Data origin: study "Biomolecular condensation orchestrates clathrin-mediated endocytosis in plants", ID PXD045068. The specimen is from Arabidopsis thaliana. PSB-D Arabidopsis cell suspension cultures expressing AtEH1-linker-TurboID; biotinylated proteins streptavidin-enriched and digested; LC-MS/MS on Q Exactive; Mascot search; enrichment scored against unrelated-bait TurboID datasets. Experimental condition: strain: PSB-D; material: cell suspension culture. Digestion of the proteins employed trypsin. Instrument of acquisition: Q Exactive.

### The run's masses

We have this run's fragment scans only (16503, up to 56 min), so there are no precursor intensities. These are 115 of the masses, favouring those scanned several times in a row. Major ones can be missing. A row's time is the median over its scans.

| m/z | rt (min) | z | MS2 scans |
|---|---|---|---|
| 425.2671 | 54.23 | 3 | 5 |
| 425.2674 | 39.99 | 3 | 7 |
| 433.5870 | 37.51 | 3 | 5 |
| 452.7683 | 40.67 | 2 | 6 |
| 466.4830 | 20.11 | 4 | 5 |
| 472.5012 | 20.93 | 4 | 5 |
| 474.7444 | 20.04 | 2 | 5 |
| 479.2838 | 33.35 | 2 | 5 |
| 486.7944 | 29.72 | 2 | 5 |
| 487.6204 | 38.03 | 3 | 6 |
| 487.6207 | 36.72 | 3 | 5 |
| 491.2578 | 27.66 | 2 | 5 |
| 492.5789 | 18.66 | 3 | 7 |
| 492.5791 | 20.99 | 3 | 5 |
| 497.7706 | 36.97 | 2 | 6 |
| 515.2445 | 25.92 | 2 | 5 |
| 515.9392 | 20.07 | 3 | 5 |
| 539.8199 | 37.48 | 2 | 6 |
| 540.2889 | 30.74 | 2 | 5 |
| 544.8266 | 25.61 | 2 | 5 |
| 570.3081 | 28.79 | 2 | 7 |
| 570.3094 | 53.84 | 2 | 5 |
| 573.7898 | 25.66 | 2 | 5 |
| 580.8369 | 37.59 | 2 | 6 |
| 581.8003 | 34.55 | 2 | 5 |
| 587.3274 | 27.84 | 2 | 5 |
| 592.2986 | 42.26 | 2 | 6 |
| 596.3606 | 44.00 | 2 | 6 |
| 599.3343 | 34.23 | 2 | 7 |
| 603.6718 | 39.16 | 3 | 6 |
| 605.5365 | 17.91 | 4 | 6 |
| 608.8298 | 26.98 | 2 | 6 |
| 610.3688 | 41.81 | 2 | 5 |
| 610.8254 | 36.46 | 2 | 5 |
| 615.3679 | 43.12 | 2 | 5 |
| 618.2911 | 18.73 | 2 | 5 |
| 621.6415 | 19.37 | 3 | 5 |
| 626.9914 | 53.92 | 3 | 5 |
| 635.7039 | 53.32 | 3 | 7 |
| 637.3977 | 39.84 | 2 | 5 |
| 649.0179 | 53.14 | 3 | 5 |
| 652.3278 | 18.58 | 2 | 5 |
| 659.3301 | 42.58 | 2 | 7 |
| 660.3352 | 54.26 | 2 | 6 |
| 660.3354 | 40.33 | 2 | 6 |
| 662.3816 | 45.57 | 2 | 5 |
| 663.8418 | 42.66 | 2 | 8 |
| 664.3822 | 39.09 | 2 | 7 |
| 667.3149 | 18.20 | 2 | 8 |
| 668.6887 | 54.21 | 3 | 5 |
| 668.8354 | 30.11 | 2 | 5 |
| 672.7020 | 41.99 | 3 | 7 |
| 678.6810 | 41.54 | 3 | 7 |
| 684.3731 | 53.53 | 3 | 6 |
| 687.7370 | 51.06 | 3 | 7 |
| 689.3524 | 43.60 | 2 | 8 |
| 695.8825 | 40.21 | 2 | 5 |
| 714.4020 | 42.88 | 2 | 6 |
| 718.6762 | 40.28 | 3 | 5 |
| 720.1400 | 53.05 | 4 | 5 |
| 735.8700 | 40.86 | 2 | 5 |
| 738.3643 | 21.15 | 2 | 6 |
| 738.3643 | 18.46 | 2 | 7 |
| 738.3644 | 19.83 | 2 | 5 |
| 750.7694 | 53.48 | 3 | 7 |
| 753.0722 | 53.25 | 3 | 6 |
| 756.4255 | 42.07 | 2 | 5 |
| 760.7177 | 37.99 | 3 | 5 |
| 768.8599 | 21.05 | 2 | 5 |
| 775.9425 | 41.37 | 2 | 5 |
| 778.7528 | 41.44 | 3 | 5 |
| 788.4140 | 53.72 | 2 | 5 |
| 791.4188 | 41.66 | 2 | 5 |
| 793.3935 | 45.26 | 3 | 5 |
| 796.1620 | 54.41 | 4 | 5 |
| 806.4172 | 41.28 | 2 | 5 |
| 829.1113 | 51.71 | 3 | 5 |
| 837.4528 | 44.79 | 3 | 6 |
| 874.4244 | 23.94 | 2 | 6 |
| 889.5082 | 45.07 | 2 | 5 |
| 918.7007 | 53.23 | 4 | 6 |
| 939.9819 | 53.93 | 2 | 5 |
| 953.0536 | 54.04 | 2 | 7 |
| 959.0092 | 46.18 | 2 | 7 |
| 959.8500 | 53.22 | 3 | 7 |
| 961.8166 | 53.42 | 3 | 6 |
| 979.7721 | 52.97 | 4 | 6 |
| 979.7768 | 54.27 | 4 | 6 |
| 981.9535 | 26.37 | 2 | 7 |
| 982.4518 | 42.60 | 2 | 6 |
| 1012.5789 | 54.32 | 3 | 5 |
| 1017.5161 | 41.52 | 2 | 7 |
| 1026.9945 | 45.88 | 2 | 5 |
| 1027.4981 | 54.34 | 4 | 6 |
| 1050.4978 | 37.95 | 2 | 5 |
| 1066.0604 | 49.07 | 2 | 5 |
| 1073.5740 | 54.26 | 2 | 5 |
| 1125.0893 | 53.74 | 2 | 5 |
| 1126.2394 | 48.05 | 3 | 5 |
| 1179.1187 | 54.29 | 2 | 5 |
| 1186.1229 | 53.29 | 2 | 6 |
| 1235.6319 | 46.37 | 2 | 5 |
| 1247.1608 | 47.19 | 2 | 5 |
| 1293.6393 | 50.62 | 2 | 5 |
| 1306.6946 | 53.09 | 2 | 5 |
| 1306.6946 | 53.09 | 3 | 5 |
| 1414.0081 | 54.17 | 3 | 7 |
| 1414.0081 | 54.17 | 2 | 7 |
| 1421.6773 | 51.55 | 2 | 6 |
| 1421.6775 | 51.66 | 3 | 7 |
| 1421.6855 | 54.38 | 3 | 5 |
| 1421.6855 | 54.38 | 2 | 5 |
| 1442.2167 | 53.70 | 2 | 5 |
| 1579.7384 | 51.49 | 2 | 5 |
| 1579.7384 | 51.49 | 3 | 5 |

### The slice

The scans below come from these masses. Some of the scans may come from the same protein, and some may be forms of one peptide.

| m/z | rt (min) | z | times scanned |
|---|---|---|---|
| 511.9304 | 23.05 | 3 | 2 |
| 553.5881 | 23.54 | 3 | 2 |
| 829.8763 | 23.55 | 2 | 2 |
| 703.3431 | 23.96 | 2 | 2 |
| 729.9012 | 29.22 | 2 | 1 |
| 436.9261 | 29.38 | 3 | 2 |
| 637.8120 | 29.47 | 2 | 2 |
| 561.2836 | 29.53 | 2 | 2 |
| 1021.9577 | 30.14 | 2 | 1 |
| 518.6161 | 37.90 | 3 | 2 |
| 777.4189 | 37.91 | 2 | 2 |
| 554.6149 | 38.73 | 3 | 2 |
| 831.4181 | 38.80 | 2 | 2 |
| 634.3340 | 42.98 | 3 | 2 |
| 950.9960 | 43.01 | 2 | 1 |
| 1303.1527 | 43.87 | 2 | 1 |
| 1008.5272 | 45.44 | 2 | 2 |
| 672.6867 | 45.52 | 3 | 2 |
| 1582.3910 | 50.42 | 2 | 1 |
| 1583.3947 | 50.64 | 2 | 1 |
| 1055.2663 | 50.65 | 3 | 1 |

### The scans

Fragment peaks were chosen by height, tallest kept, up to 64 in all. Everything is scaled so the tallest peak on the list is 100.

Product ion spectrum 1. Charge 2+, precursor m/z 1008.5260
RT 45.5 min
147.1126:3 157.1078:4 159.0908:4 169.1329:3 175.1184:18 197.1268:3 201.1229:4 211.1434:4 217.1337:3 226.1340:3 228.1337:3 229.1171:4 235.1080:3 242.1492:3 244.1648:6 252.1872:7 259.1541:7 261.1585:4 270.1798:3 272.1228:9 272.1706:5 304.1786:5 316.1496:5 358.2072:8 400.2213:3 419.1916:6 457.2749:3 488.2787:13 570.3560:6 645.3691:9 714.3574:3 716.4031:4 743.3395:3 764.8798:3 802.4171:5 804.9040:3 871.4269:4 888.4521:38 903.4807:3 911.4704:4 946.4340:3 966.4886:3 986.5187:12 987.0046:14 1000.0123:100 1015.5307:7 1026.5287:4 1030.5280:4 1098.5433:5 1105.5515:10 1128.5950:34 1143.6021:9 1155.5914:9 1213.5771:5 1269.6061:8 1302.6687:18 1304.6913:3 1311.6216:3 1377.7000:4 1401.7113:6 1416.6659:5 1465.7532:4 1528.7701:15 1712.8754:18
Fragment matches: 175.1184 y1; 488.2787 y4; 802.4171 y7; 1015.5307 y10; 1128.5950 y11; 1401.7113 y14; 304.1786 b2; 888.4521 b8; 1143.6021 b11; 1528.7701 b15; 764.8798 b15++; 1712.8754 b17; 157.1078 y1-H2O; 400.2213 y3-NH3; 871.4269 b8-NH3; 1000.0123 parent-NH3++; 201.1229 int DI-CO; 229.1171 int DI; 316.1496 int SDI
Matches:
- RFPTLASDIAAAANEALER, probability 99%
Protein: Phragmoplastin DRP1C (DRP1C, Q8LF21)

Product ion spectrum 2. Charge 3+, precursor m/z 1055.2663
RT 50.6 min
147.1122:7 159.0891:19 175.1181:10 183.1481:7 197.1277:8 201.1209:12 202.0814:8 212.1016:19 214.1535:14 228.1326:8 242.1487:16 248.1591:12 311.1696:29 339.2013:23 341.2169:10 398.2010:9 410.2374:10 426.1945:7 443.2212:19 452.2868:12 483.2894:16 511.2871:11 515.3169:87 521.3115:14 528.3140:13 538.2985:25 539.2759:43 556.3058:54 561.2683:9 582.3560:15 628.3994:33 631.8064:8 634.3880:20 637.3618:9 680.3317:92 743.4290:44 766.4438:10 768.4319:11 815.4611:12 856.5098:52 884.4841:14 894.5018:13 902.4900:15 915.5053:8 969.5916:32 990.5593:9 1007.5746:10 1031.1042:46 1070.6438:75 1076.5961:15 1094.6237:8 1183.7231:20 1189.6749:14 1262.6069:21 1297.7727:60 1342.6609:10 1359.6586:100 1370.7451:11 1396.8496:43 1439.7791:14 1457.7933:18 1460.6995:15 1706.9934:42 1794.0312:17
Fragment matches: 147.1122 y1; 248.1591 y2; 515.3169 y5; 628.3994 y6; 743.4290 y7; 856.5098 y8; 969.5916 y9; 1070.6438 y10; 1183.7231 y11; 1297.7727 y12; 1396.8496 y13; 1706.9934 y16; 1794.0312 y17; 242.1487 b2; 443.2212 b4; 556.3058 b5; 766.4438 b7; 894.5018 b8; 1007.5746 b9; 1094.6237 b10; 1370.7451 b12; 1457.7933 b13; 201.1209 y4-NH3++; 311.1696 b3-H2O; 426.1945 b4-NH3; 538.2985 b5-H2O; 539.2759 b5-NH3; 990.5593 b9-NH3; 1076.5961 b10-H2O; 1189.6749 b11-H2O; 1439.7791 b13-H2O; 214.1535 a2; 528.3140 a5; 202.0814 int SN; 212.1016 int PN; 228.1326 int NI; 339.2013 int PIQ; 398.2010 int SPNV; 410.2374 int PNVV; 452.2868 int IPIQ; 637.3618 int PNVVNL
Matches:
- QISNIPIQLSIYSPNVVNLTLIDLPGLTK, probability 98%
Protein: Phragmoplastin DRP1C (DRP1C, Q8LF21)

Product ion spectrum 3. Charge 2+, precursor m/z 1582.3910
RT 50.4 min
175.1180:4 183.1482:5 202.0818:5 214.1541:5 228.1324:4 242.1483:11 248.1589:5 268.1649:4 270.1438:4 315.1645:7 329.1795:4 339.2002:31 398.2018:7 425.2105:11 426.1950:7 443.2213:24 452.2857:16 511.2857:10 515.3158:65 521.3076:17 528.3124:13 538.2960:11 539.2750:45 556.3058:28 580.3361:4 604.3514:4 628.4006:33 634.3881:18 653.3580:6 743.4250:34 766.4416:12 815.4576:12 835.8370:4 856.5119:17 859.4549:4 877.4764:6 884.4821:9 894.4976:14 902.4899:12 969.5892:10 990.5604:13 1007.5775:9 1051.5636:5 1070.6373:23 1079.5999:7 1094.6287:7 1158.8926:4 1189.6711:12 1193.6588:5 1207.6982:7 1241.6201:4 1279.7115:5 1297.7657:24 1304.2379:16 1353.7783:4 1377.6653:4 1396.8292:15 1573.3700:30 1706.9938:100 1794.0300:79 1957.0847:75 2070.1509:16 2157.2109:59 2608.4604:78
The same neutral mass as scan 2, in a different charge state and at about the same time. The peaks in common include that scan's y7, y8, y9, y10, y12, y13, y16 and y17.
Fragment matches: 248.1589 y2; 515.3158 y5; 628.4006 y6; 743.4250 y7; 856.5119 y8; 969.5892 y9; 1070.6373 y10; 1297.7657 y12; 1396.8292 y13; 1706.9938 y16; 1794.0300 y17; 1957.0847 y18; 2157.2109 y20; 2608.4604 y24; 242.1483 b2; 329.1795 b3; 443.2213 b4; 556.3058 b5; 653.3580 b6; 766.4416 b7; 894.4976 b8; 1007.5775 b9; 1207.6982 b11; 425.2105 b4-H2O; 426.1950 b4-NH3; 538.2960 b5-H2O; 539.2750 b5-NH3; 877.4764 b8-NH3; 990.5604 b9-NH3; 214.1541 a2; 528.3124 a5; 202.0818 int SN; 228.1324 int NI; 268.1649 int LPG; 315.1645 int ISN; 339.2002 int PIQ; 398.2018 int SPNV; 452.2857 int IPIQ
Matches:
- QISNIPIQLSIYSPNVVNLTLIDLPGLTK, probability 90%
Protein: Phragmoplastin DRP1C (DRP1C, Q8LF21)

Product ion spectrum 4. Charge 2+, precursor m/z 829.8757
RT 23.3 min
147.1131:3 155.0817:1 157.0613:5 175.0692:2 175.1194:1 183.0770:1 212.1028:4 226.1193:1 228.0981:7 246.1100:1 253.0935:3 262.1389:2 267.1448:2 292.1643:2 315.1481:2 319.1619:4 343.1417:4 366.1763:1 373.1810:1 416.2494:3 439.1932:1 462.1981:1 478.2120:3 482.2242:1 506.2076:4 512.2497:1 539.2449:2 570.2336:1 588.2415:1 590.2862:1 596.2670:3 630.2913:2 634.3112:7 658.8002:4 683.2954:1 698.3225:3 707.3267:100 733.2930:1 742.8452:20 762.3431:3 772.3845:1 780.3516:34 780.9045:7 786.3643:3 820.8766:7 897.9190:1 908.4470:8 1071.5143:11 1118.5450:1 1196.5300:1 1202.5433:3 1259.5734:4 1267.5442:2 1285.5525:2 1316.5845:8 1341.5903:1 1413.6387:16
Fragment matches: 147.1131 y1; 262.1389 y2; 319.1619 y3; 482.2242 y4; 539.2449 y5; 596.2670 y6; 683.2954 y7; 780.3516 y8; 908.4470 y9; 1071.5143 y10; 1202.5433 y11; 1259.5734 y12; 630.2913 y12++; 1316.5845 y13; 658.8002 y13++; 1413.6387 y14; 707.3267 y14++; 742.8452 y15++; 786.3643 y16++; 175.0692 b2; 246.1100 b3; 588.2415 b7; 762.3431 y8-H2O; 698.3225 y14-H2O++; 157.0613 b2-H2O; 228.0981 b3-H2O; 439.1932 b6-H2O; 570.2336 b7-H2O; 733.2930 b8-H2O; 820.8766 parent-H2O++; 155.0817 int PG; 212.1028 int PGG; 226.1193 int APG; 292.1643 int YK; 343.1417 int PGGM; 462.1981 int PSGGY; 506.2076 int PGGMY
Matches:
- SSAPGGMYKPSGGYGDK, probability 99%
Protein: Clathrin interactor EPSIN 2 (EPSIN2, Q67YI9)

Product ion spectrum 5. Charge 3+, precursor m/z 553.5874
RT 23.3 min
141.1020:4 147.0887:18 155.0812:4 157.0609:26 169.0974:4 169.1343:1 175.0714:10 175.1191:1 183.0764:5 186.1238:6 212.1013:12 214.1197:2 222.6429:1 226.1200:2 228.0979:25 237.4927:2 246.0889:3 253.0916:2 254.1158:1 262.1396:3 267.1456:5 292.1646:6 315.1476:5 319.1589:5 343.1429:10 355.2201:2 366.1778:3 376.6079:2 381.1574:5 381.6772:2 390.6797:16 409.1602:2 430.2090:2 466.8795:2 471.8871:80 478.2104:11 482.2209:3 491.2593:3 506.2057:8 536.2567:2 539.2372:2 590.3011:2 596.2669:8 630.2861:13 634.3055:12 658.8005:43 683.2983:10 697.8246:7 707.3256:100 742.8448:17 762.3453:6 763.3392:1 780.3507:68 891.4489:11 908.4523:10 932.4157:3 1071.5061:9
The same neutral mass as scan 4, at another charge and at about the same time. Shared peaks include that scan's y7, y8, y9, y10, y12++, y13++, y14++ and y15++.
Fragment matches: 262.1396 y2; 319.1589 y3; 482.2209 y4; 596.2669 y6; 683.2983 y7; 780.3507 y8; 390.6797 y8++; 908.4523 y9; 1071.5061 y10; 536.2567 y10++; 630.2861 y12++; 658.8005 y13++; 707.3256 y14++; 471.8871 y14+++; 742.8448 y15++; 175.0714 b2; 762.3453 y8-H2O; 381.6772 y8-H2O++; 157.0609 b2-H2O; 228.0979 b3-H2O; 141.1020 int AP-CO; 155.0812 int PG; 169.0974 int AP; 212.1013 int PGG; 226.1200 int APG; 246.0889 int GGM; 292.1646 int YK; 343.1429 int PGGM; 506.2057 int PGGMY
Matches:
- SSAPGGMYKPSGGYGDK, probability 99%
Protein: Clathrin interactor EPSIN 2 (EPSIN2, Q67YI9)

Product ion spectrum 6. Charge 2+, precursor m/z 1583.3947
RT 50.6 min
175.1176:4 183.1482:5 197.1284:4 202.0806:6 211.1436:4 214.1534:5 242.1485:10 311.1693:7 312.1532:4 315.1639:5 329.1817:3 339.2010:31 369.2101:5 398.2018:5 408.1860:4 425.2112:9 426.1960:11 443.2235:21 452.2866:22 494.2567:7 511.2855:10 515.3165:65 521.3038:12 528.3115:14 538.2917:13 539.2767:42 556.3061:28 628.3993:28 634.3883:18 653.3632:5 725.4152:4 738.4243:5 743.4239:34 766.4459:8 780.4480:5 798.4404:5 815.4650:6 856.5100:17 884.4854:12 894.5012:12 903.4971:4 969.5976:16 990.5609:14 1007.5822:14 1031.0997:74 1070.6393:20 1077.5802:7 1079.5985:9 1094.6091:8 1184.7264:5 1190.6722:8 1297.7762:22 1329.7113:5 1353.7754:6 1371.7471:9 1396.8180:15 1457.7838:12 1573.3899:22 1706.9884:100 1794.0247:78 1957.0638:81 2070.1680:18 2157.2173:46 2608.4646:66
Fragment matches: 515.3165 y5; 628.3993 y6; 743.4239 y7; 856.5100 y8; 969.5976 y9; 1070.6393 y10; 1297.7762 y12; 1396.8180 y13; 1706.9884 y16; 1794.0247 y17; 1957.0638 y18; 2070.1680 y19; 2157.2173 y20; 2608.4646 y24; 242.1485 b2; 329.1817 b3; 443.2235 b4; 556.3061 b5; 653.3632 b6; 766.4459 b7; 894.5012 b8; 1007.5822 b9; 1094.6091 b10; 1457.7838 b13; 725.4152 y7-H2O; 311.1693 b3-H2O; 312.1532 b3-NH3; 425.2112 b4-H2O; 426.1960 b4-NH3; 538.2917 b5-H2O; 539.2767 b5-NH3; 990.5609 b9-NH3; 1077.5802 b10-NH3; 1190.6722 b11-NH3; 214.1534 a2; 528.3115 a5; 1573.3899 parent-H2O++; 183.1482 int IP-CO; 202.0806 int SN; 211.1436 int IP; 315.1639 int ISN; 339.2010 int PIQ; 369.2101 int PGLT; 398.2018 int SPNV; 452.2866 int IPIQ
Matches:
- QISNIPIQLSIYSPNVVNLTLIDLPGLTK selected as M+2, probability 99%
Protein: Phragmoplastin DRP1C (DRP1C, Q8LF21)

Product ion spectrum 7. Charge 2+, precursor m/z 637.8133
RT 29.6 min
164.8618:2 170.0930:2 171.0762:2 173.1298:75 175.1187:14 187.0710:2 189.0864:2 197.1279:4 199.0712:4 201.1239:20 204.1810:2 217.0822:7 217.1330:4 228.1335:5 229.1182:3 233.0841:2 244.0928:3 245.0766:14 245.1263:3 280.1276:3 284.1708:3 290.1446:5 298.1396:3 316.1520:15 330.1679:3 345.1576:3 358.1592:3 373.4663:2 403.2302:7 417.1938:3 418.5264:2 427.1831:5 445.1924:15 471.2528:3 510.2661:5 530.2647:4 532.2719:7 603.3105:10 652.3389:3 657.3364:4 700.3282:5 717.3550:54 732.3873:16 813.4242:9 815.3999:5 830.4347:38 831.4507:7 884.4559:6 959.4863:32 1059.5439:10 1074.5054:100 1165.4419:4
Fragment matches: 175.1187 y1; 290.1446 y2; 403.2302 y3; 532.2719 y4; 603.3105 y5; 717.3550 y6; 830.4347 y7; 959.4863 y8; 1074.5054 y9; 201.1239 b2; 316.1520 b3; 445.1924 b4; 700.3282 y6-NH3; 298.1396 b3-H2O; 427.1831 b4-H2O; 173.1298 a2; 217.0822 int DE-CO; 228.1335 int IN; 229.1182 int ID; 245.0766 int DE; 358.1592 int IDE
Matches:
- SIDEINAELDR, probability 99%
Protein: Phragmoplastin DRP1C (DRP1C, Q8LF21)

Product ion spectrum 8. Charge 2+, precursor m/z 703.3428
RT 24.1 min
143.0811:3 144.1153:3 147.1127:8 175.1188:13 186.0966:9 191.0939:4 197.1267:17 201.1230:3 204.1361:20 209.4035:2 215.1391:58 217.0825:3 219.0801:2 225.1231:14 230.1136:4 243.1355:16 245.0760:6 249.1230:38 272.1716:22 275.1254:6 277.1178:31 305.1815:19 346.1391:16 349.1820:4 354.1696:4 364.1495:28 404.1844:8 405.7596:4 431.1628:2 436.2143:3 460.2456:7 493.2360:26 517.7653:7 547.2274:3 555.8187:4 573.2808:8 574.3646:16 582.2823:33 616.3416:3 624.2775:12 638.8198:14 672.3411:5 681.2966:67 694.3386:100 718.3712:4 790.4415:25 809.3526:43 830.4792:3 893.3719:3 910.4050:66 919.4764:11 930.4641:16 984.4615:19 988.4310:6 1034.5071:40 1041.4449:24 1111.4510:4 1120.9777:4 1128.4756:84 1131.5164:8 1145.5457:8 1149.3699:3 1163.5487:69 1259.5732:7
Fragment matches: 147.1127 y1; 204.1361 y2; 305.1815 y3; 574.3646 y5; 790.4415 y7; 919.4764 y8; 460.2456 y8++; 1034.5071 y9; 517.7653 y9++; 1163.5487 y10; 582.2823 y10++; 638.8198 y11++; 243.1355 b2; 988.4310 b8; 1259.5732 b11; 1145.5457 y10-H2O; 573.2808 y10-H2O++; 225.1231 b2-H2O; 354.1696 b3-H2O; 215.1391 a2; 694.3386 parent-H2O++; 217.0825 int TD; 245.0760 int ED
Matches:
- EIEDETDRITGK, probability 99%
Protein: Phragmoplastin DRP1C (DRP1C, Q8LF21) (or a close relative)

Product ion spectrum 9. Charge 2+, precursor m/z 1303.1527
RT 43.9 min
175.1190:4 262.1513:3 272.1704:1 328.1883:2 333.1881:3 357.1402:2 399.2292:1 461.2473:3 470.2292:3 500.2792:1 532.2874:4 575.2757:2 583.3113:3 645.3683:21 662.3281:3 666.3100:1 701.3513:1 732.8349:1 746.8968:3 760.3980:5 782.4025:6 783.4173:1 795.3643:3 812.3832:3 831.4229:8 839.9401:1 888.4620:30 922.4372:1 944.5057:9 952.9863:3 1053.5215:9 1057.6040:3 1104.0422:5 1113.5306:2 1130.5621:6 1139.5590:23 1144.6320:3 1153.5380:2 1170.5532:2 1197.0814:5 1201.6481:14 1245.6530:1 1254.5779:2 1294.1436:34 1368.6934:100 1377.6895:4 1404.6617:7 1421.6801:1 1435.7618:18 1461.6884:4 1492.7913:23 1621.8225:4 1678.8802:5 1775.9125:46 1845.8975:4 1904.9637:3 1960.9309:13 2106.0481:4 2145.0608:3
Fragment matches: 175.1190 y1; 262.1513 y2; 333.1881 y3; 461.2473 y4; 532.2874 y5; 645.3683 y6; 760.3980 y7; 831.4229 y8; 944.5057 y9; 1057.6040 y10; 1144.6320 y11; 1201.6481 y12; 1435.7618 y14; 1492.7913 y15; 746.8968 y15++; 1678.8802 y16; 839.9401 y16++; 1775.9125 y17; 888.4620 y17++; 1904.9637 y18; 952.9863 y18++; 2106.0481 y20; 1053.5215 y20++; 1104.0422 y21++; 1139.5590 y22++; 1197.0814 y23++; 328.1883 b3; 399.2292 b4; 500.2792 b5; 701.3513 b7; 1113.5306 b10; 1170.5532 b11; 1404.6617 b13; 1461.6884 b14; 1845.8975 b18; 1960.9309 b19; 2145.0608 b21; 1130.5621 y22-H2O++; 812.3832 b8-H2O; 1153.5380 b11-NH3; 1294.1436 parent-H2O++; 575.2757 int PWGPH
Matches:
- VLDATSNEPWGPHGSLLADLAQASR, probability 99%
Protein: Clathrin interactor EPSIN 2 (EPSIN2, Q67YI9)

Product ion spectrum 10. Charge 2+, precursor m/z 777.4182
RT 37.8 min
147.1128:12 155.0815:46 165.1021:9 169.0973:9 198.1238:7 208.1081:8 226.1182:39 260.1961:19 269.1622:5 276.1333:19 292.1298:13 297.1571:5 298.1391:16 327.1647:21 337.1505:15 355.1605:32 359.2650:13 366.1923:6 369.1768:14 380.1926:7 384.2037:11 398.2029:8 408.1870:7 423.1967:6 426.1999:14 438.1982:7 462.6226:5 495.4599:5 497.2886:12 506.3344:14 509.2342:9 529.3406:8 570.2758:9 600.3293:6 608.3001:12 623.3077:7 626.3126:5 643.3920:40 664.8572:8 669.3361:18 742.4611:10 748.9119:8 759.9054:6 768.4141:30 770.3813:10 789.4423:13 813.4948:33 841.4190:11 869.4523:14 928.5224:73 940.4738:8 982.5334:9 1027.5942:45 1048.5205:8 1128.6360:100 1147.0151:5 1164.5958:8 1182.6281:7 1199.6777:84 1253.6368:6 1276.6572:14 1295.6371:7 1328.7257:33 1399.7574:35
Fragment matches: 147.1128 y1; 260.1961 y2; 359.2650 y3; 506.3344 y4; 643.3920 y5; 742.4611 y6; 813.4948 y7; 928.5224 y8; 1027.5942 y9; 1128.6360 y10; 1199.6777 y11; 1328.7257 y12; 664.8572 y12++; 1399.7574 y13; 748.9119 y14++; 155.0815 b2; 226.1182 b3; 355.1605 b4; 426.1999 b5; 626.3126 b7; 208.1081 b3-H2O; 337.1505 b4-H2O; 408.1870 b5-H2O; 509.2342 b6-H2O; 608.3001 b7-H2O; 198.1238 a3; 327.1647 a4; 398.2029 a5; 768.4141 parent-H2O++; 169.0973 int PA; 298.1391 int PAE; 369.1768 int PAEA; 384.2037 int VHF; 423.1967 int DAVH; 497.2886 int HFVL
Matches:
- GPAEATVDAVHFVLK, probability 99%
Protein: Phragmoplastin DRP1C (DRP1C, Q8LF21)

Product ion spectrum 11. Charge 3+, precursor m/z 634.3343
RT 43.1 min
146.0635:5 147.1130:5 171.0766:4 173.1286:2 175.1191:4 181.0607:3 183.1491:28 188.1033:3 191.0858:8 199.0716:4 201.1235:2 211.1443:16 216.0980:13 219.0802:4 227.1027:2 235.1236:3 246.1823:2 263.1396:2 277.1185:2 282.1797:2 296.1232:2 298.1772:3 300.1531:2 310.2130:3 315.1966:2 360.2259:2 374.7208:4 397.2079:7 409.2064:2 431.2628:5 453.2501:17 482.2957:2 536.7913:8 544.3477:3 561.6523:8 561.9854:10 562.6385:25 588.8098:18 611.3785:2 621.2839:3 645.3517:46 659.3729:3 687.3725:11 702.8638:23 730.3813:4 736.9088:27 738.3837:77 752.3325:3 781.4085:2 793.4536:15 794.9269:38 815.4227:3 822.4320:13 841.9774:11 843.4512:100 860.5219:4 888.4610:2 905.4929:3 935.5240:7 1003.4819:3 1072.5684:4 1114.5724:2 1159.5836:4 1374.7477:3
Fragment matches: 175.1191 y1; 315.1966 y5++; 905.4929 y7; 453.2501 y7++; 588.8098 y10++; 645.3517 y11++; 702.8638 y12++; 738.3837 y13++; 794.9269 y14++; 843.4512 y15++; 562.6385 y15+++; 216.0980 b2; 888.4610 y7-NH3; 1159.5836 y10-NH3; 199.0716 b2-NH3; 296.1232 b3-NH3; 409.2064 b4-NH3; 188.1033 a2; 183.1491 int PL-CO; 211.1443 int PL; 277.1185 int FE; 282.1797 int PLA; 300.1531 int LAD; 397.2079 int PLAD
Matches:
- TNPLADIGVDFEAINRR, probability 99%
Protein: Clathrin interactor EPSIN 2 (EPSIN2, Q67YI9)

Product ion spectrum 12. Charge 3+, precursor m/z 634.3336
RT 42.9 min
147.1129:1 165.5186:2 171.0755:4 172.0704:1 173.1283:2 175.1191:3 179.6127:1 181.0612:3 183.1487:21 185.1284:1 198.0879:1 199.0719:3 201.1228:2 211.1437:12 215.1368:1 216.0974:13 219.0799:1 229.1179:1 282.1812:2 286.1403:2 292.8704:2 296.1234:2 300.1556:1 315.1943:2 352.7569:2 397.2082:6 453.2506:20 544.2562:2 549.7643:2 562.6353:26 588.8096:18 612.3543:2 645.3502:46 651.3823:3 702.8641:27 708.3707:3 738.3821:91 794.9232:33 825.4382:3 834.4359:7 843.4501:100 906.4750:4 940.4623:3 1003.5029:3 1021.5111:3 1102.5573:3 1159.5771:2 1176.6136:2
Same precursor as scan 11 and at about the same time. The peaks in common include that scan's y7++, y10++, y11++, y12++, y13++, y14++, y15++ and y15+++.
Fragment matches: 175.1191 y1; 315.1943 y5++; 453.2506 y7++; 1176.6136 y10; 588.8096 y10++; 645.3502 y11++; 702.8641 y12++; 738.3821 y13++; 794.9232 y14++; 843.4501 y15++; 562.6353 y15+++; 216.0974 b2; 612.3543 y5-NH3; 1003.5029 y8-NH3; 1102.5573 y9-NH3; 1159.5771 y10-NH3; 198.0879 b2-H2O; 199.0719 b2-NH3; 296.1234 b3-NH3; 183.1487 int PL-CO; 185.1284 int LA; 201.1228 int DI-CO; 211.1437 int PL; 229.1179 int DI; 282.1812 int PLA; 286.1403 int DIG; 300.1556 int LAD; 397.2082 int PLAD
Matches:
- TNPLADIGVDFEAINRR, probability 99%
Protein: Clathrin interactor EPSIN 2 (EPSIN2, Q67YI9)

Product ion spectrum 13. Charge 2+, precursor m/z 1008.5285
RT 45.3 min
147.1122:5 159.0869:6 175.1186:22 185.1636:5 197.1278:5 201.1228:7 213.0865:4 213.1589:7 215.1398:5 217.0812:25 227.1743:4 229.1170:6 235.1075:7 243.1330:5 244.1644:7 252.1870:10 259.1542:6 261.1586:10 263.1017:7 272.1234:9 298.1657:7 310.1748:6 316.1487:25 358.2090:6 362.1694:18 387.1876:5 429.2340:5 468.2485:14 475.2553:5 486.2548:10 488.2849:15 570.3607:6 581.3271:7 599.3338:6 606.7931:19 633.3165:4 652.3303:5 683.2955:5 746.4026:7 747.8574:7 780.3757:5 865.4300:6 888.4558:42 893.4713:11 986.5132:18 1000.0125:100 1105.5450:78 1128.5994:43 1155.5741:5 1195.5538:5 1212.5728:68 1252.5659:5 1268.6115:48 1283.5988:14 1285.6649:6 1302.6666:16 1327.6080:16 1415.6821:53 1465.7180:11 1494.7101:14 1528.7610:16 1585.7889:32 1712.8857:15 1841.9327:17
The same precursor as scan 1 and at about the same time. Recurring here: that scan's b8, b15, b17, y1, y4 and y11.
Fragment matches: 175.1186 y1; 488.2849 y4; 1128.5994 y11; 888.4558 b8; 1528.7610 b15; 1712.8857 b17; 1841.9327 b18; 1000.0125 parent-NH3++; 316.1487 int SDI; 387.1876 int LASD
Matches:
- RFPTLASDIAAAANEALER, probability 90%
Protein: Phragmoplastin DRP1C (DRP1C, Q8LF21)

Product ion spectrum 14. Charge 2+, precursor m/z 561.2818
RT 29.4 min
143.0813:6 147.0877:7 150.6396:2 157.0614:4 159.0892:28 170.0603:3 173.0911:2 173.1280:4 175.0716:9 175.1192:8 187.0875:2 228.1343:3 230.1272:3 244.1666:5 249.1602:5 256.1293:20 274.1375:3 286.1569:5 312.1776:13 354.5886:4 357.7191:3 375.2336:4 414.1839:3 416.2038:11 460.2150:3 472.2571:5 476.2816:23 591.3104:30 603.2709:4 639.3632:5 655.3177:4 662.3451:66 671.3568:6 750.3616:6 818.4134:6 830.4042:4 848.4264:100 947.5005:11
Fragment matches: 175.1192 y1; 375.2336 y3; 476.2816 y4; 591.3104 y5; 662.3451 y6; 848.4264 y7; 947.5005 y8; 175.0716 b2; 274.1375 b3; 460.2150 b4; 830.4042 y7-H2O; 416.2038 y7-NH3++; 157.0614 b2-H2O; 256.1293 b3-H2O; 286.1569 int VW; 159.0892 immonium W
Matches:
- SSVWADTLSR, probability 99%
Protein: Clathrin interactor EPSIN 2 (EPSIN2, Q67YI9)

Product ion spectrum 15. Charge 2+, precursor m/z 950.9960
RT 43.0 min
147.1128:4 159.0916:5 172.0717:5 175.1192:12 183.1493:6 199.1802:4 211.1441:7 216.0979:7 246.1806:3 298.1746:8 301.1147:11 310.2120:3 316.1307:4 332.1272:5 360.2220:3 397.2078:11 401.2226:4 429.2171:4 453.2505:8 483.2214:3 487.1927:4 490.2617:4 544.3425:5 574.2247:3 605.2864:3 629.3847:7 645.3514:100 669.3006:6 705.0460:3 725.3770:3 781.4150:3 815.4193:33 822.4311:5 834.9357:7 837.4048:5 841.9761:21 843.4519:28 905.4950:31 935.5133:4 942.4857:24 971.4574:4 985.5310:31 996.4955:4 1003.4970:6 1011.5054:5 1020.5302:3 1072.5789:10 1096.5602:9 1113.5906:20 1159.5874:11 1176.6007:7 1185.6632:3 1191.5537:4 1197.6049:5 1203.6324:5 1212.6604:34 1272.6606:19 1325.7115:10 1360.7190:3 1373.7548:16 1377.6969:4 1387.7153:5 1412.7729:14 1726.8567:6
Same neutral mass as scan 12, at another charge and at about the same time. Recurring here: scan 12's b2, y1, y10, y11++ and y15++.
Fragment matches: 175.1192 y1; 629.3847 y5; 905.4950 y7; 1020.5302 y8; 1176.6007 y10; 645.3514 y11++; 843.4519 y15++; 216.0979 b2; 725.3770 b7; 996.4955 b10; 1003.4970 y8-NH3; 1159.5874 y10-NH3; 1272.6606 y11-NH3; 834.9357 y15-NH3++; 942.4857 parent-NH3++; 183.1493 int PL-CO; 211.1441 int PL; 397.2078 int PLAD
Matches:
- TNPLADIGVDFEAINRR, probability 90%
Protein: Clathrin interactor EPSIN 2 (EPSIN2, Q67YI9)

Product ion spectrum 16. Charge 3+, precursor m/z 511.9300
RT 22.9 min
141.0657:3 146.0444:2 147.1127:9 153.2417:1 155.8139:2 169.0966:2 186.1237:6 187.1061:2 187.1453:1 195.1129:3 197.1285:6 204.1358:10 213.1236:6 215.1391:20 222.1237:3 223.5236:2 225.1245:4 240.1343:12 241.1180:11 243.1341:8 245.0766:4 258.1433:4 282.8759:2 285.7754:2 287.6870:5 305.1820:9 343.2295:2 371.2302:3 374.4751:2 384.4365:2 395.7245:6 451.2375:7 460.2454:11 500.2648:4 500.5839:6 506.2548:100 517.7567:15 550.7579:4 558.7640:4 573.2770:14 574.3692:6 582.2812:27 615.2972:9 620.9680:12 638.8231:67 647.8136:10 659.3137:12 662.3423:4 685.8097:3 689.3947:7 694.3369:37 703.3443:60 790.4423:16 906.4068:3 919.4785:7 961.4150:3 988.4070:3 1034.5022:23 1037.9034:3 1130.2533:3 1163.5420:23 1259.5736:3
Relative to scan 8, this peptide measures about 128.10 Da heavier. The peaks in common include that scan's y7, y8, y8++, y9, y9++, y10, y10++ and y11++. Moved by the same mass: scan 8's b2 to 371.2302 (b3 here).
Fragment matches: 147.1127 y1; 204.1358 y2; 305.1820 y3; 574.3692 y5; 287.6870 y5++; 689.3947 y6; 790.4423 y7; 395.7245 y7++; 919.4785 y8; 460.2454 y8++; 1034.5022 y9; 517.7567 y9++; 1163.5420 y10; 582.2812 y10++; 638.8231 y11++; 703.3443 y12++; 258.1433 b2; 371.2302 b3; 500.2648 b4; 615.2972 b5; 558.7640 b9++; 694.3369 b12++; 186.1237 y2-H2O; 187.1061 y2-NH3; 451.2375 y8-H2O++; 573.2770 y10-H2O++; 240.1343 b2-H2O; 241.1180 b2-NH3; 343.2295 a3; 506.2548 parent-NH3+++; 187.1453 int IT-CO; 197.1285 int IT-H2O; 215.1391 int IT; 225.1245 int EI-H2O; 243.1341 int EI; 245.0766 int ED
Matches:
- KEIEDETDRITGK, probability 99%
Protein: Phragmoplastin DRP1C (DRP1C, Q8LF21) (or a close relative)

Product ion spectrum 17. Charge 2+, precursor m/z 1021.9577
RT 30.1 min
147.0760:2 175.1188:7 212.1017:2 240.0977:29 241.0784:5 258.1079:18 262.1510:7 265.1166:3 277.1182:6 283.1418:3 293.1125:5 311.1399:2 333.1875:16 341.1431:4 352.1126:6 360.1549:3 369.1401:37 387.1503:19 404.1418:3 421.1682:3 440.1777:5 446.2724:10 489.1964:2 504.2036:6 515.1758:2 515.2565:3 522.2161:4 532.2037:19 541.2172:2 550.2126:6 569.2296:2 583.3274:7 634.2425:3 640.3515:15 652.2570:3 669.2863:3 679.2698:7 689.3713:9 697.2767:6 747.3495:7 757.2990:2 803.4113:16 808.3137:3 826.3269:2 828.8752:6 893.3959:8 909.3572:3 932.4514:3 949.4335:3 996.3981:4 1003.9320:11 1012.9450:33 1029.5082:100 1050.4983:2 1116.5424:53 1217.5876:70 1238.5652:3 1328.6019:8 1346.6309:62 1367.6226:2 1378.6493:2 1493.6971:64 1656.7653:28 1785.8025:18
Fragment matches: 175.1188 y1; 262.1510 y2; 333.1875 y3; 446.2724 y4; 583.3274 y5; 640.3515 y6; 803.4113 y7; 932.4514 y8; 1029.5082 y9; 515.2565 y9++; 1116.5424 y10; 1217.5876 y11; 1346.6309 y12; 1493.6971 y13; 747.3495 y13++; 1656.7653 y14; 828.8752 y14++; 1785.8025 y15; 893.3959 y15++; 258.1079 b2; 387.1503 b3; 550.2126 b4; 697.2767 b5; 826.3269 b6; 1328.6019 y12-H2O; 240.0977 b2-H2O; 241.0784 b2-NH3; 369.1401 b3-H2O; 532.2037 b4-H2O; 679.2698 b5-H2O; 808.3137 b6-H2O; 909.3572 b7-H2O; 996.3981 b8-H2O; 522.2161 a4; 669.2863 a5; 1012.9450 parent-H2O++; 265.1166 int EY-CO; 277.1182 int FE; 283.1418 int YF-CO; 293.1125 int EY; 311.1399 int YF; 421.1682 int QEY; 440.1777 int EYF
Matches:
- EQEYFETSPEYGHLASR, probability 99%
Protein: Phragmoplastin DRP1C (DRP1C, Q8LF21)

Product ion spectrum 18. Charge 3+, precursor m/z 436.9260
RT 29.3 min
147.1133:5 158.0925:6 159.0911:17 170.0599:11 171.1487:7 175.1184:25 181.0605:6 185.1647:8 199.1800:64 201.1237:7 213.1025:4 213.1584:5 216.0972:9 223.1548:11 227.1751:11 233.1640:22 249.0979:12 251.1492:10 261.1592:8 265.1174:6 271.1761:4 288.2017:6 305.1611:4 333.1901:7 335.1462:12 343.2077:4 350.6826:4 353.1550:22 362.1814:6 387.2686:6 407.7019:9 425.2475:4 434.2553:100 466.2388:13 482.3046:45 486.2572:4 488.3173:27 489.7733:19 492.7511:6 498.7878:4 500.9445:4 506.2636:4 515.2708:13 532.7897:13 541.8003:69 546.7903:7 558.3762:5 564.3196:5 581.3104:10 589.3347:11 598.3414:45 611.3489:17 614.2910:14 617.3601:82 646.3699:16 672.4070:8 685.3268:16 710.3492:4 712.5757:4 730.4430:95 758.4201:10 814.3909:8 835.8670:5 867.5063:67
Fragment matches: 175.1184 y1; 288.2017 y2; 387.2686 y3; 488.3173 y4; 617.3601 y5; 730.4430 y6; 867.5063 y7; 434.2553 y7++; 541.8003 y9++; 598.3414 y10++; 227.1751 b2; 158.0925 y1-NH3; 271.1761 y2-NH3; 489.7733 y8-NH3++; 532.7897 y9-H2O++; 589.3347 y10-H2O++; 199.1800 a2; 185.1647 int VI-CO; 201.1237 int LS; 213.1584 int VI; 216.0972 int SQ; 223.1548 int HL-CO; 251.1492 int HL; 335.1462 int SQH-H2O; 353.1550 int SQH; 466.2388 int LSQH
Matches:
- LLSQHLETVIR, probability 99%
Protein: Phragmoplastin DRP1C (DRP1C, Q8LF21)

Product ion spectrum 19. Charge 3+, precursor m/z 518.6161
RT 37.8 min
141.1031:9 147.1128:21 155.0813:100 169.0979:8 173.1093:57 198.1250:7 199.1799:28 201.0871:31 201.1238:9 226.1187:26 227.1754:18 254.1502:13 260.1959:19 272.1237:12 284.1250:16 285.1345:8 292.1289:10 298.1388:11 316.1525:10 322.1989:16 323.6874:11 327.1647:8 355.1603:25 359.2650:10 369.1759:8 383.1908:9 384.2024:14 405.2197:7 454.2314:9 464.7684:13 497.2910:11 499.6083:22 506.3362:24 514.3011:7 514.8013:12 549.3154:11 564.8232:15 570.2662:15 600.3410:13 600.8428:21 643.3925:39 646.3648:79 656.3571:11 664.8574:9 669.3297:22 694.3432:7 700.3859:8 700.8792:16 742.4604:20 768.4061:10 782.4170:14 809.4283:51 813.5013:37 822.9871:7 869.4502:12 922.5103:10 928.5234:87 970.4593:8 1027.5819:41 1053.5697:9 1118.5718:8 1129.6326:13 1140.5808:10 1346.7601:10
The same neutral mass as scan 10, at another charge and at about the same time. The peaks in common include scan 10's y3, y4, y5, y6, y7, y8, y9 and y12++.
Fragment matches: 147.1128 y1; 260.1959 y2; 359.2650 y3; 506.3362 y4; 643.3925 y5; 322.1989 y5++; 742.4604 y6; 813.5013 y7; 928.5234 y8; 464.7684 y8++; 1027.5819 y9; 514.3011 y9++; 564.8232 y10++; 600.3410 y11++; 664.8574 y12++; 700.3859 y13++; 499.6083 y14+++; 155.0813 b2; 226.1187 b3; 355.1603 b4; 656.3571 y12-NH3++; 198.1250 a3; 327.1647 a4; 141.1031 int PA-CO; 169.0979 int PA; 201.0871 int AE; 201.1238 int TV; 272.1237 int AEA; 285.1345 int HF; 298.1388 int PAE; 316.1525 int TVD; 369.1759 int PAEA; 384.2024 int VHF
Matches:
- GPAEATVDAVHFVLK, probability 99%
Protein: Phragmoplastin DRP1C (DRP1C, Q8LF21)

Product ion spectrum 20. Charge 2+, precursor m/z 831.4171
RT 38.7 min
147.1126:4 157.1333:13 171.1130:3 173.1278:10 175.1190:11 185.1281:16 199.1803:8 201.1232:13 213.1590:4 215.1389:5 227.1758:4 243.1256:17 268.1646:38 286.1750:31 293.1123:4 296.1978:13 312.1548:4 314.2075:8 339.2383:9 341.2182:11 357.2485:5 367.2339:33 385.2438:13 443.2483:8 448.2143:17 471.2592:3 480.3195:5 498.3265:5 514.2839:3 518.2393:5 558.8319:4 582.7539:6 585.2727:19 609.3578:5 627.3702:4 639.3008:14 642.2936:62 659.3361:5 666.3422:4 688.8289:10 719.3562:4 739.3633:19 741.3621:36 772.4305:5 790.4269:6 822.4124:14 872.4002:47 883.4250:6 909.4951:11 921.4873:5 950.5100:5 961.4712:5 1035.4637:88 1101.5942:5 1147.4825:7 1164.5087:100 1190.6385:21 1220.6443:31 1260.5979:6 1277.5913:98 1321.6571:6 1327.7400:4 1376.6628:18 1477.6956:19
Fragment matches: 175.1190 y1; 448.2143 y4; 585.2727 y5; 642.2936 y6; 741.3621 y7; 872.4002 y8; 1035.4637 y9; 518.2393 y9++; 1164.5087 y10; 582.7539 y10++; 1277.5913 y11; 639.3008 y11++; 1376.6628 y12; 688.8289 y12++; 1477.6956 y13; 739.3633 y13++; 185.1281 b2; 286.1750 b3; 385.2438 b4; 498.3265 b5; 627.3702 b6; 790.4269 b7; 1147.4825 y10-NH3; 268.1646 b3-H2O; 367.2339 b4-H2O; 480.3195 b5-H2O; 609.3578 b6-H2O; 772.4305 b7-H2O; 157.1333 a2; 357.2485 a4; 822.4124 parent-H2O++; 173.1278 int TV-CO; 201.1232 int TV; 213.1590 int VL; 215.1389 int LT; 293.1123 int EY; 296.1978 int LTV-H2O; 314.2075 int LTV; 443.2483 int TVLE
Matches:
- ALTVLEYMVGHGSER, probability 99%
Protein: Clathrin interactor EPSIN 2 (EPSIN2, Q67YI9) (or a close relative)

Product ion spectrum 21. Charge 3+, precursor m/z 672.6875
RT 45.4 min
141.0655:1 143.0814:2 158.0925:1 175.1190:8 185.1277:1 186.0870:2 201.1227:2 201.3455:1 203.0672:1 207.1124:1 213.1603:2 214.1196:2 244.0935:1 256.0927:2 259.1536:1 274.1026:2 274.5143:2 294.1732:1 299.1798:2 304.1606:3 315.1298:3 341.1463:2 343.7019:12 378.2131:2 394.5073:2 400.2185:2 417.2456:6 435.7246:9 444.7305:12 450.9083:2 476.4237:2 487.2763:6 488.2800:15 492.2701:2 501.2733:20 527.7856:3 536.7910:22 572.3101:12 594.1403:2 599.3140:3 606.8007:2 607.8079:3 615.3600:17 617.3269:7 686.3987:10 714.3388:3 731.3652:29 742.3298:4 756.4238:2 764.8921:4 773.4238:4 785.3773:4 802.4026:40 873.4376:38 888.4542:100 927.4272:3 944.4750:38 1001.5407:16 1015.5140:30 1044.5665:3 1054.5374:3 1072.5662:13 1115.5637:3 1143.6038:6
Same neutral mass as scan 13, in a different charge state and at about the same time. Shared peaks include that scan's b8, y1 and y4.
Fragment matches: 175.1190 y1; 304.1606 y2; 417.2456 y3; 488.2800 y4; 617.3269 y5; 731.3652 y6; 802.4026 y7; 873.4376 y8; 944.4750 y9; 1015.5140 y10; 615.3600 b5; 686.3987 b6; 343.7019 b6++; 773.4238 b7; 888.4542 b8; 444.7305 b8++; 1001.5407 b9; 501.2733 b9++; 1072.5662 b10; 536.7910 b10++; 1143.6038 b11; 572.3101 b11++; 764.8921 b15++; 158.0925 y1-NH3; 400.2185 y3-NH3; 599.3140 y5-H2O; 714.3388 y6-NH3; 785.3773 y7-NH3; 299.1798 b5-H2O++; 378.2131 b7-H2O++; 435.7246 b8-H2O++; 492.2701 b9-H2O++; 527.7856 b10-H2O++; 143.0814 int AA; 185.1277 int LA; 186.0870 int AN; 203.0672 int SD; 214.1196 int AAA; 244.0935 int NE; 256.0927 int ASD-H2O; 274.1026 int ASD; 315.1298 int ANE
Matches:
- RFPTLASDIAAAANEALER, probability 99%
Protein: Phragmoplastin DRP1C (DRP1C, Q8LF21)

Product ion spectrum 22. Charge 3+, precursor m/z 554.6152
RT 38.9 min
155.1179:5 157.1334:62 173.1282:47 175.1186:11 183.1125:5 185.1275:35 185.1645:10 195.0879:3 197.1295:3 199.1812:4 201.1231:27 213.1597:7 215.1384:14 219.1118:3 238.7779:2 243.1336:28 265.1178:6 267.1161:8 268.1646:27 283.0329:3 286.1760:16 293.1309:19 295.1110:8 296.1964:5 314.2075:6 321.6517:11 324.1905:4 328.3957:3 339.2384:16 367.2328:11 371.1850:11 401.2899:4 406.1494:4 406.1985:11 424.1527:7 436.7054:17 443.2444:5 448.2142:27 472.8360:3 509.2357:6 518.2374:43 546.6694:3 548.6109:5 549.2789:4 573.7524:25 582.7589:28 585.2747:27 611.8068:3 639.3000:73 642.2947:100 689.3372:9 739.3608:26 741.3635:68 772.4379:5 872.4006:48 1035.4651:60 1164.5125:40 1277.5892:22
Same neutral mass as scan 20, at another charge and at about the same time. Recurring here: that scan's y8, y9, y9++, y10, y10++, y11, y11++ and y13++.
Fragment matches: 175.1186 y1; 448.2142 y4; 585.2747 y5; 642.2947 y6; 321.6517 y6++; 741.3635 y7; 371.1850 y7++; 872.4006 y8; 436.7054 y8++; 1035.4651 y9; 518.2374 y9++; 1164.5125 y10; 582.7589 y10++; 1277.5892 y11; 639.3000 y11++; 739.3608 y13++; 185.1275 b2; 286.1760 b3; 509.2357 y9-H2O++; 573.7524 y10-H2O++; 268.1646 b3-H2O; 367.2328 b4-H2O; 157.1334 a2; 548.6109 parent-H2O+++; 173.1282 int TV-CO; 183.1125 int TV-H2O; 185.1645 int VL-CO; 195.0879 int GH; 197.1295 int LT-H2O; 201.1231 int TV; 213.1597 int VL; 215.1384 int LT; 243.1336 int LE; 267.1161 int YM-CO; 295.1110 int YM; 296.1964 int LTV-H2O; 314.2075 int LTV; 406.1985 int LEY; 424.1527 int EYM
Matches:
- ALTVLEYMVGHGSER, probability 99%
Protein: Clathrin interactor EPSIN 2 (EPSIN2, Q67YI9) (or a close relative)

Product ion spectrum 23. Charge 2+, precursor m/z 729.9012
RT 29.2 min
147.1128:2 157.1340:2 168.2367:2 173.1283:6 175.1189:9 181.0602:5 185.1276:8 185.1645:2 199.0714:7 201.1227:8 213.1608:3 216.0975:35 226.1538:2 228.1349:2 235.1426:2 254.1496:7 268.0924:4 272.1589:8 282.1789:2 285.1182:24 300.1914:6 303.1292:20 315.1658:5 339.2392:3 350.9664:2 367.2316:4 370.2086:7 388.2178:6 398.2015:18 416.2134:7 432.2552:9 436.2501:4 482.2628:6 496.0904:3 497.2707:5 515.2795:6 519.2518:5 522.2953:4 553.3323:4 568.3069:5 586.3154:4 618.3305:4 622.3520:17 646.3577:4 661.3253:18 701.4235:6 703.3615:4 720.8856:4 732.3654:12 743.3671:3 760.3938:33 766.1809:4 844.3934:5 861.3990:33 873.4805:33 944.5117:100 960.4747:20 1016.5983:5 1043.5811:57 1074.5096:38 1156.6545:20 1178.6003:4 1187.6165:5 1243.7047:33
Fragment matches: 175.1189 y1; 432.2552 y3; 661.3253 y5; 760.3938 y6; 873.4805 y7; 944.5117 y8; 1043.5811 y9; 522.2953 y9++; 1243.7047 y11; 622.3520 y11++; 216.0975 b2; 303.1292 b3; 416.2134 b4; 515.2795 b5; 586.3154 b6; 743.3671 y6-NH3; 199.0714 b2-NH3; 285.1182 b3-H2O; 398.2015 b4-H2O; 497.2707 b5-H2O; 568.3069 b6-H2O; 388.2178 a4; 720.8856 parent-H2O++; 173.1283 int SL-CO; 185.1645 int LV-CO; 201.1227 int SL; 213.1608 int LV; 282.1789 int SLV-H2O; 300.1914 int SLV
Matches:
- SQSLVALVNDKER, probability 99%
Protein: Clathrin interactor EPSIN 2 (EPSIN2, Q67YI9)
Looks chimeric with: LASINVENVETNR, 2+, precursor 729.88. Ions: 185.1276 b2; 272.1589 b3; 519.2518 y4; 732.3654 y6; 861.3990 y7; 960.4747 y8; 1074.5096 y9

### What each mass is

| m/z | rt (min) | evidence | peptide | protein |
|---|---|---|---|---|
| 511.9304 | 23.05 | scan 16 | KEIEDETDRITGK | DRP1C (or a close relative) |
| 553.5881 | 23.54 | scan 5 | SSAPGGMYKPSGGYGDK | EPSIN2 |
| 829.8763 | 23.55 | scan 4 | SSAPGGMYKPSGGYGDK | EPSIN2 |
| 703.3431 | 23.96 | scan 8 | EIEDETDRITGK | DRP1C (or a close relative) |
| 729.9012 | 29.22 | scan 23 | SQSLVALVNDKER | EPSIN2 |
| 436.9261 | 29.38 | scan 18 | LLSQHLETVIR | DRP1C |
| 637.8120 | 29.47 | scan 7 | SIDEINAELDR | DRP1C |
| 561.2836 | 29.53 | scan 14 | SSVWADTLSR | EPSIN2 |
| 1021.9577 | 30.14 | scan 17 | EQEYFETSPEYGHLASR | DRP1C |
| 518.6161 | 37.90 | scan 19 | GPAEATVDAVHFVLK | DRP1C |
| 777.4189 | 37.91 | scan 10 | GPAEATVDAVHFVLK | DRP1C |
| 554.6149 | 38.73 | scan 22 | ALTVLEYMVGHGSER | EPSIN2 (or a close relative) |
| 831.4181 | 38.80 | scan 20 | ALTVLEYMVGHGSER | EPSIN2 (or a close relative) |
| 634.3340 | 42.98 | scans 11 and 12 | TNPLADIGVDFEAINRR | EPSIN2 |
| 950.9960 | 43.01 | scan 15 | TNPLADIGVDFEAINRR | EPSIN2 |
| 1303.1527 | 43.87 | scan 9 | VLDATSNEPWGPHGSLLADLAQASR | EPSIN2 |
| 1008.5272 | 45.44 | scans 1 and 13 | RFPTLASDIAAAANEALER | DRP1C |
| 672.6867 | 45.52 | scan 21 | RFPTLASDIAAAANEALER | DRP1C |
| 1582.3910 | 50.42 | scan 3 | QISNIPIQLSIYSPNVVNLTLIDLPGLTK | DRP1C |
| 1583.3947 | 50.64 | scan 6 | QISNIPIQLSIYSPNVVNLTLIDLPGLTK selected as M+2 | DRP1C |
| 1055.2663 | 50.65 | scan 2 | QISNIPIQLSIYSPNVVNLTLIDLPGLTK | DRP1C |

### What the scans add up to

- Scans 1, 2, 3, 6, 7, 8, 10, 13, 16, 17, 18, 19 and 21: 8 peptides of Phragmoplastin DRP1C (DRP1C, Q8LF21). These scans cover residues 106-118, 121-149, 262-278, 287-297, 310-320, 421-435 and 450-468 of its 614 residues. 2 of the peptides could also come from a close relative.
- Scans 4, 5, 9, 11, 12, 14, 15, 20, 22 and 23: 6 peptides of Clathrin interactor EPSIN 2 (EPSIN2, Q67YI9). These scans cover residues 30-54, 83-97, 133-145, 162-178, 715-724 and 736-752 of its 895 residues. 1 of the peptides could also come from a close relative.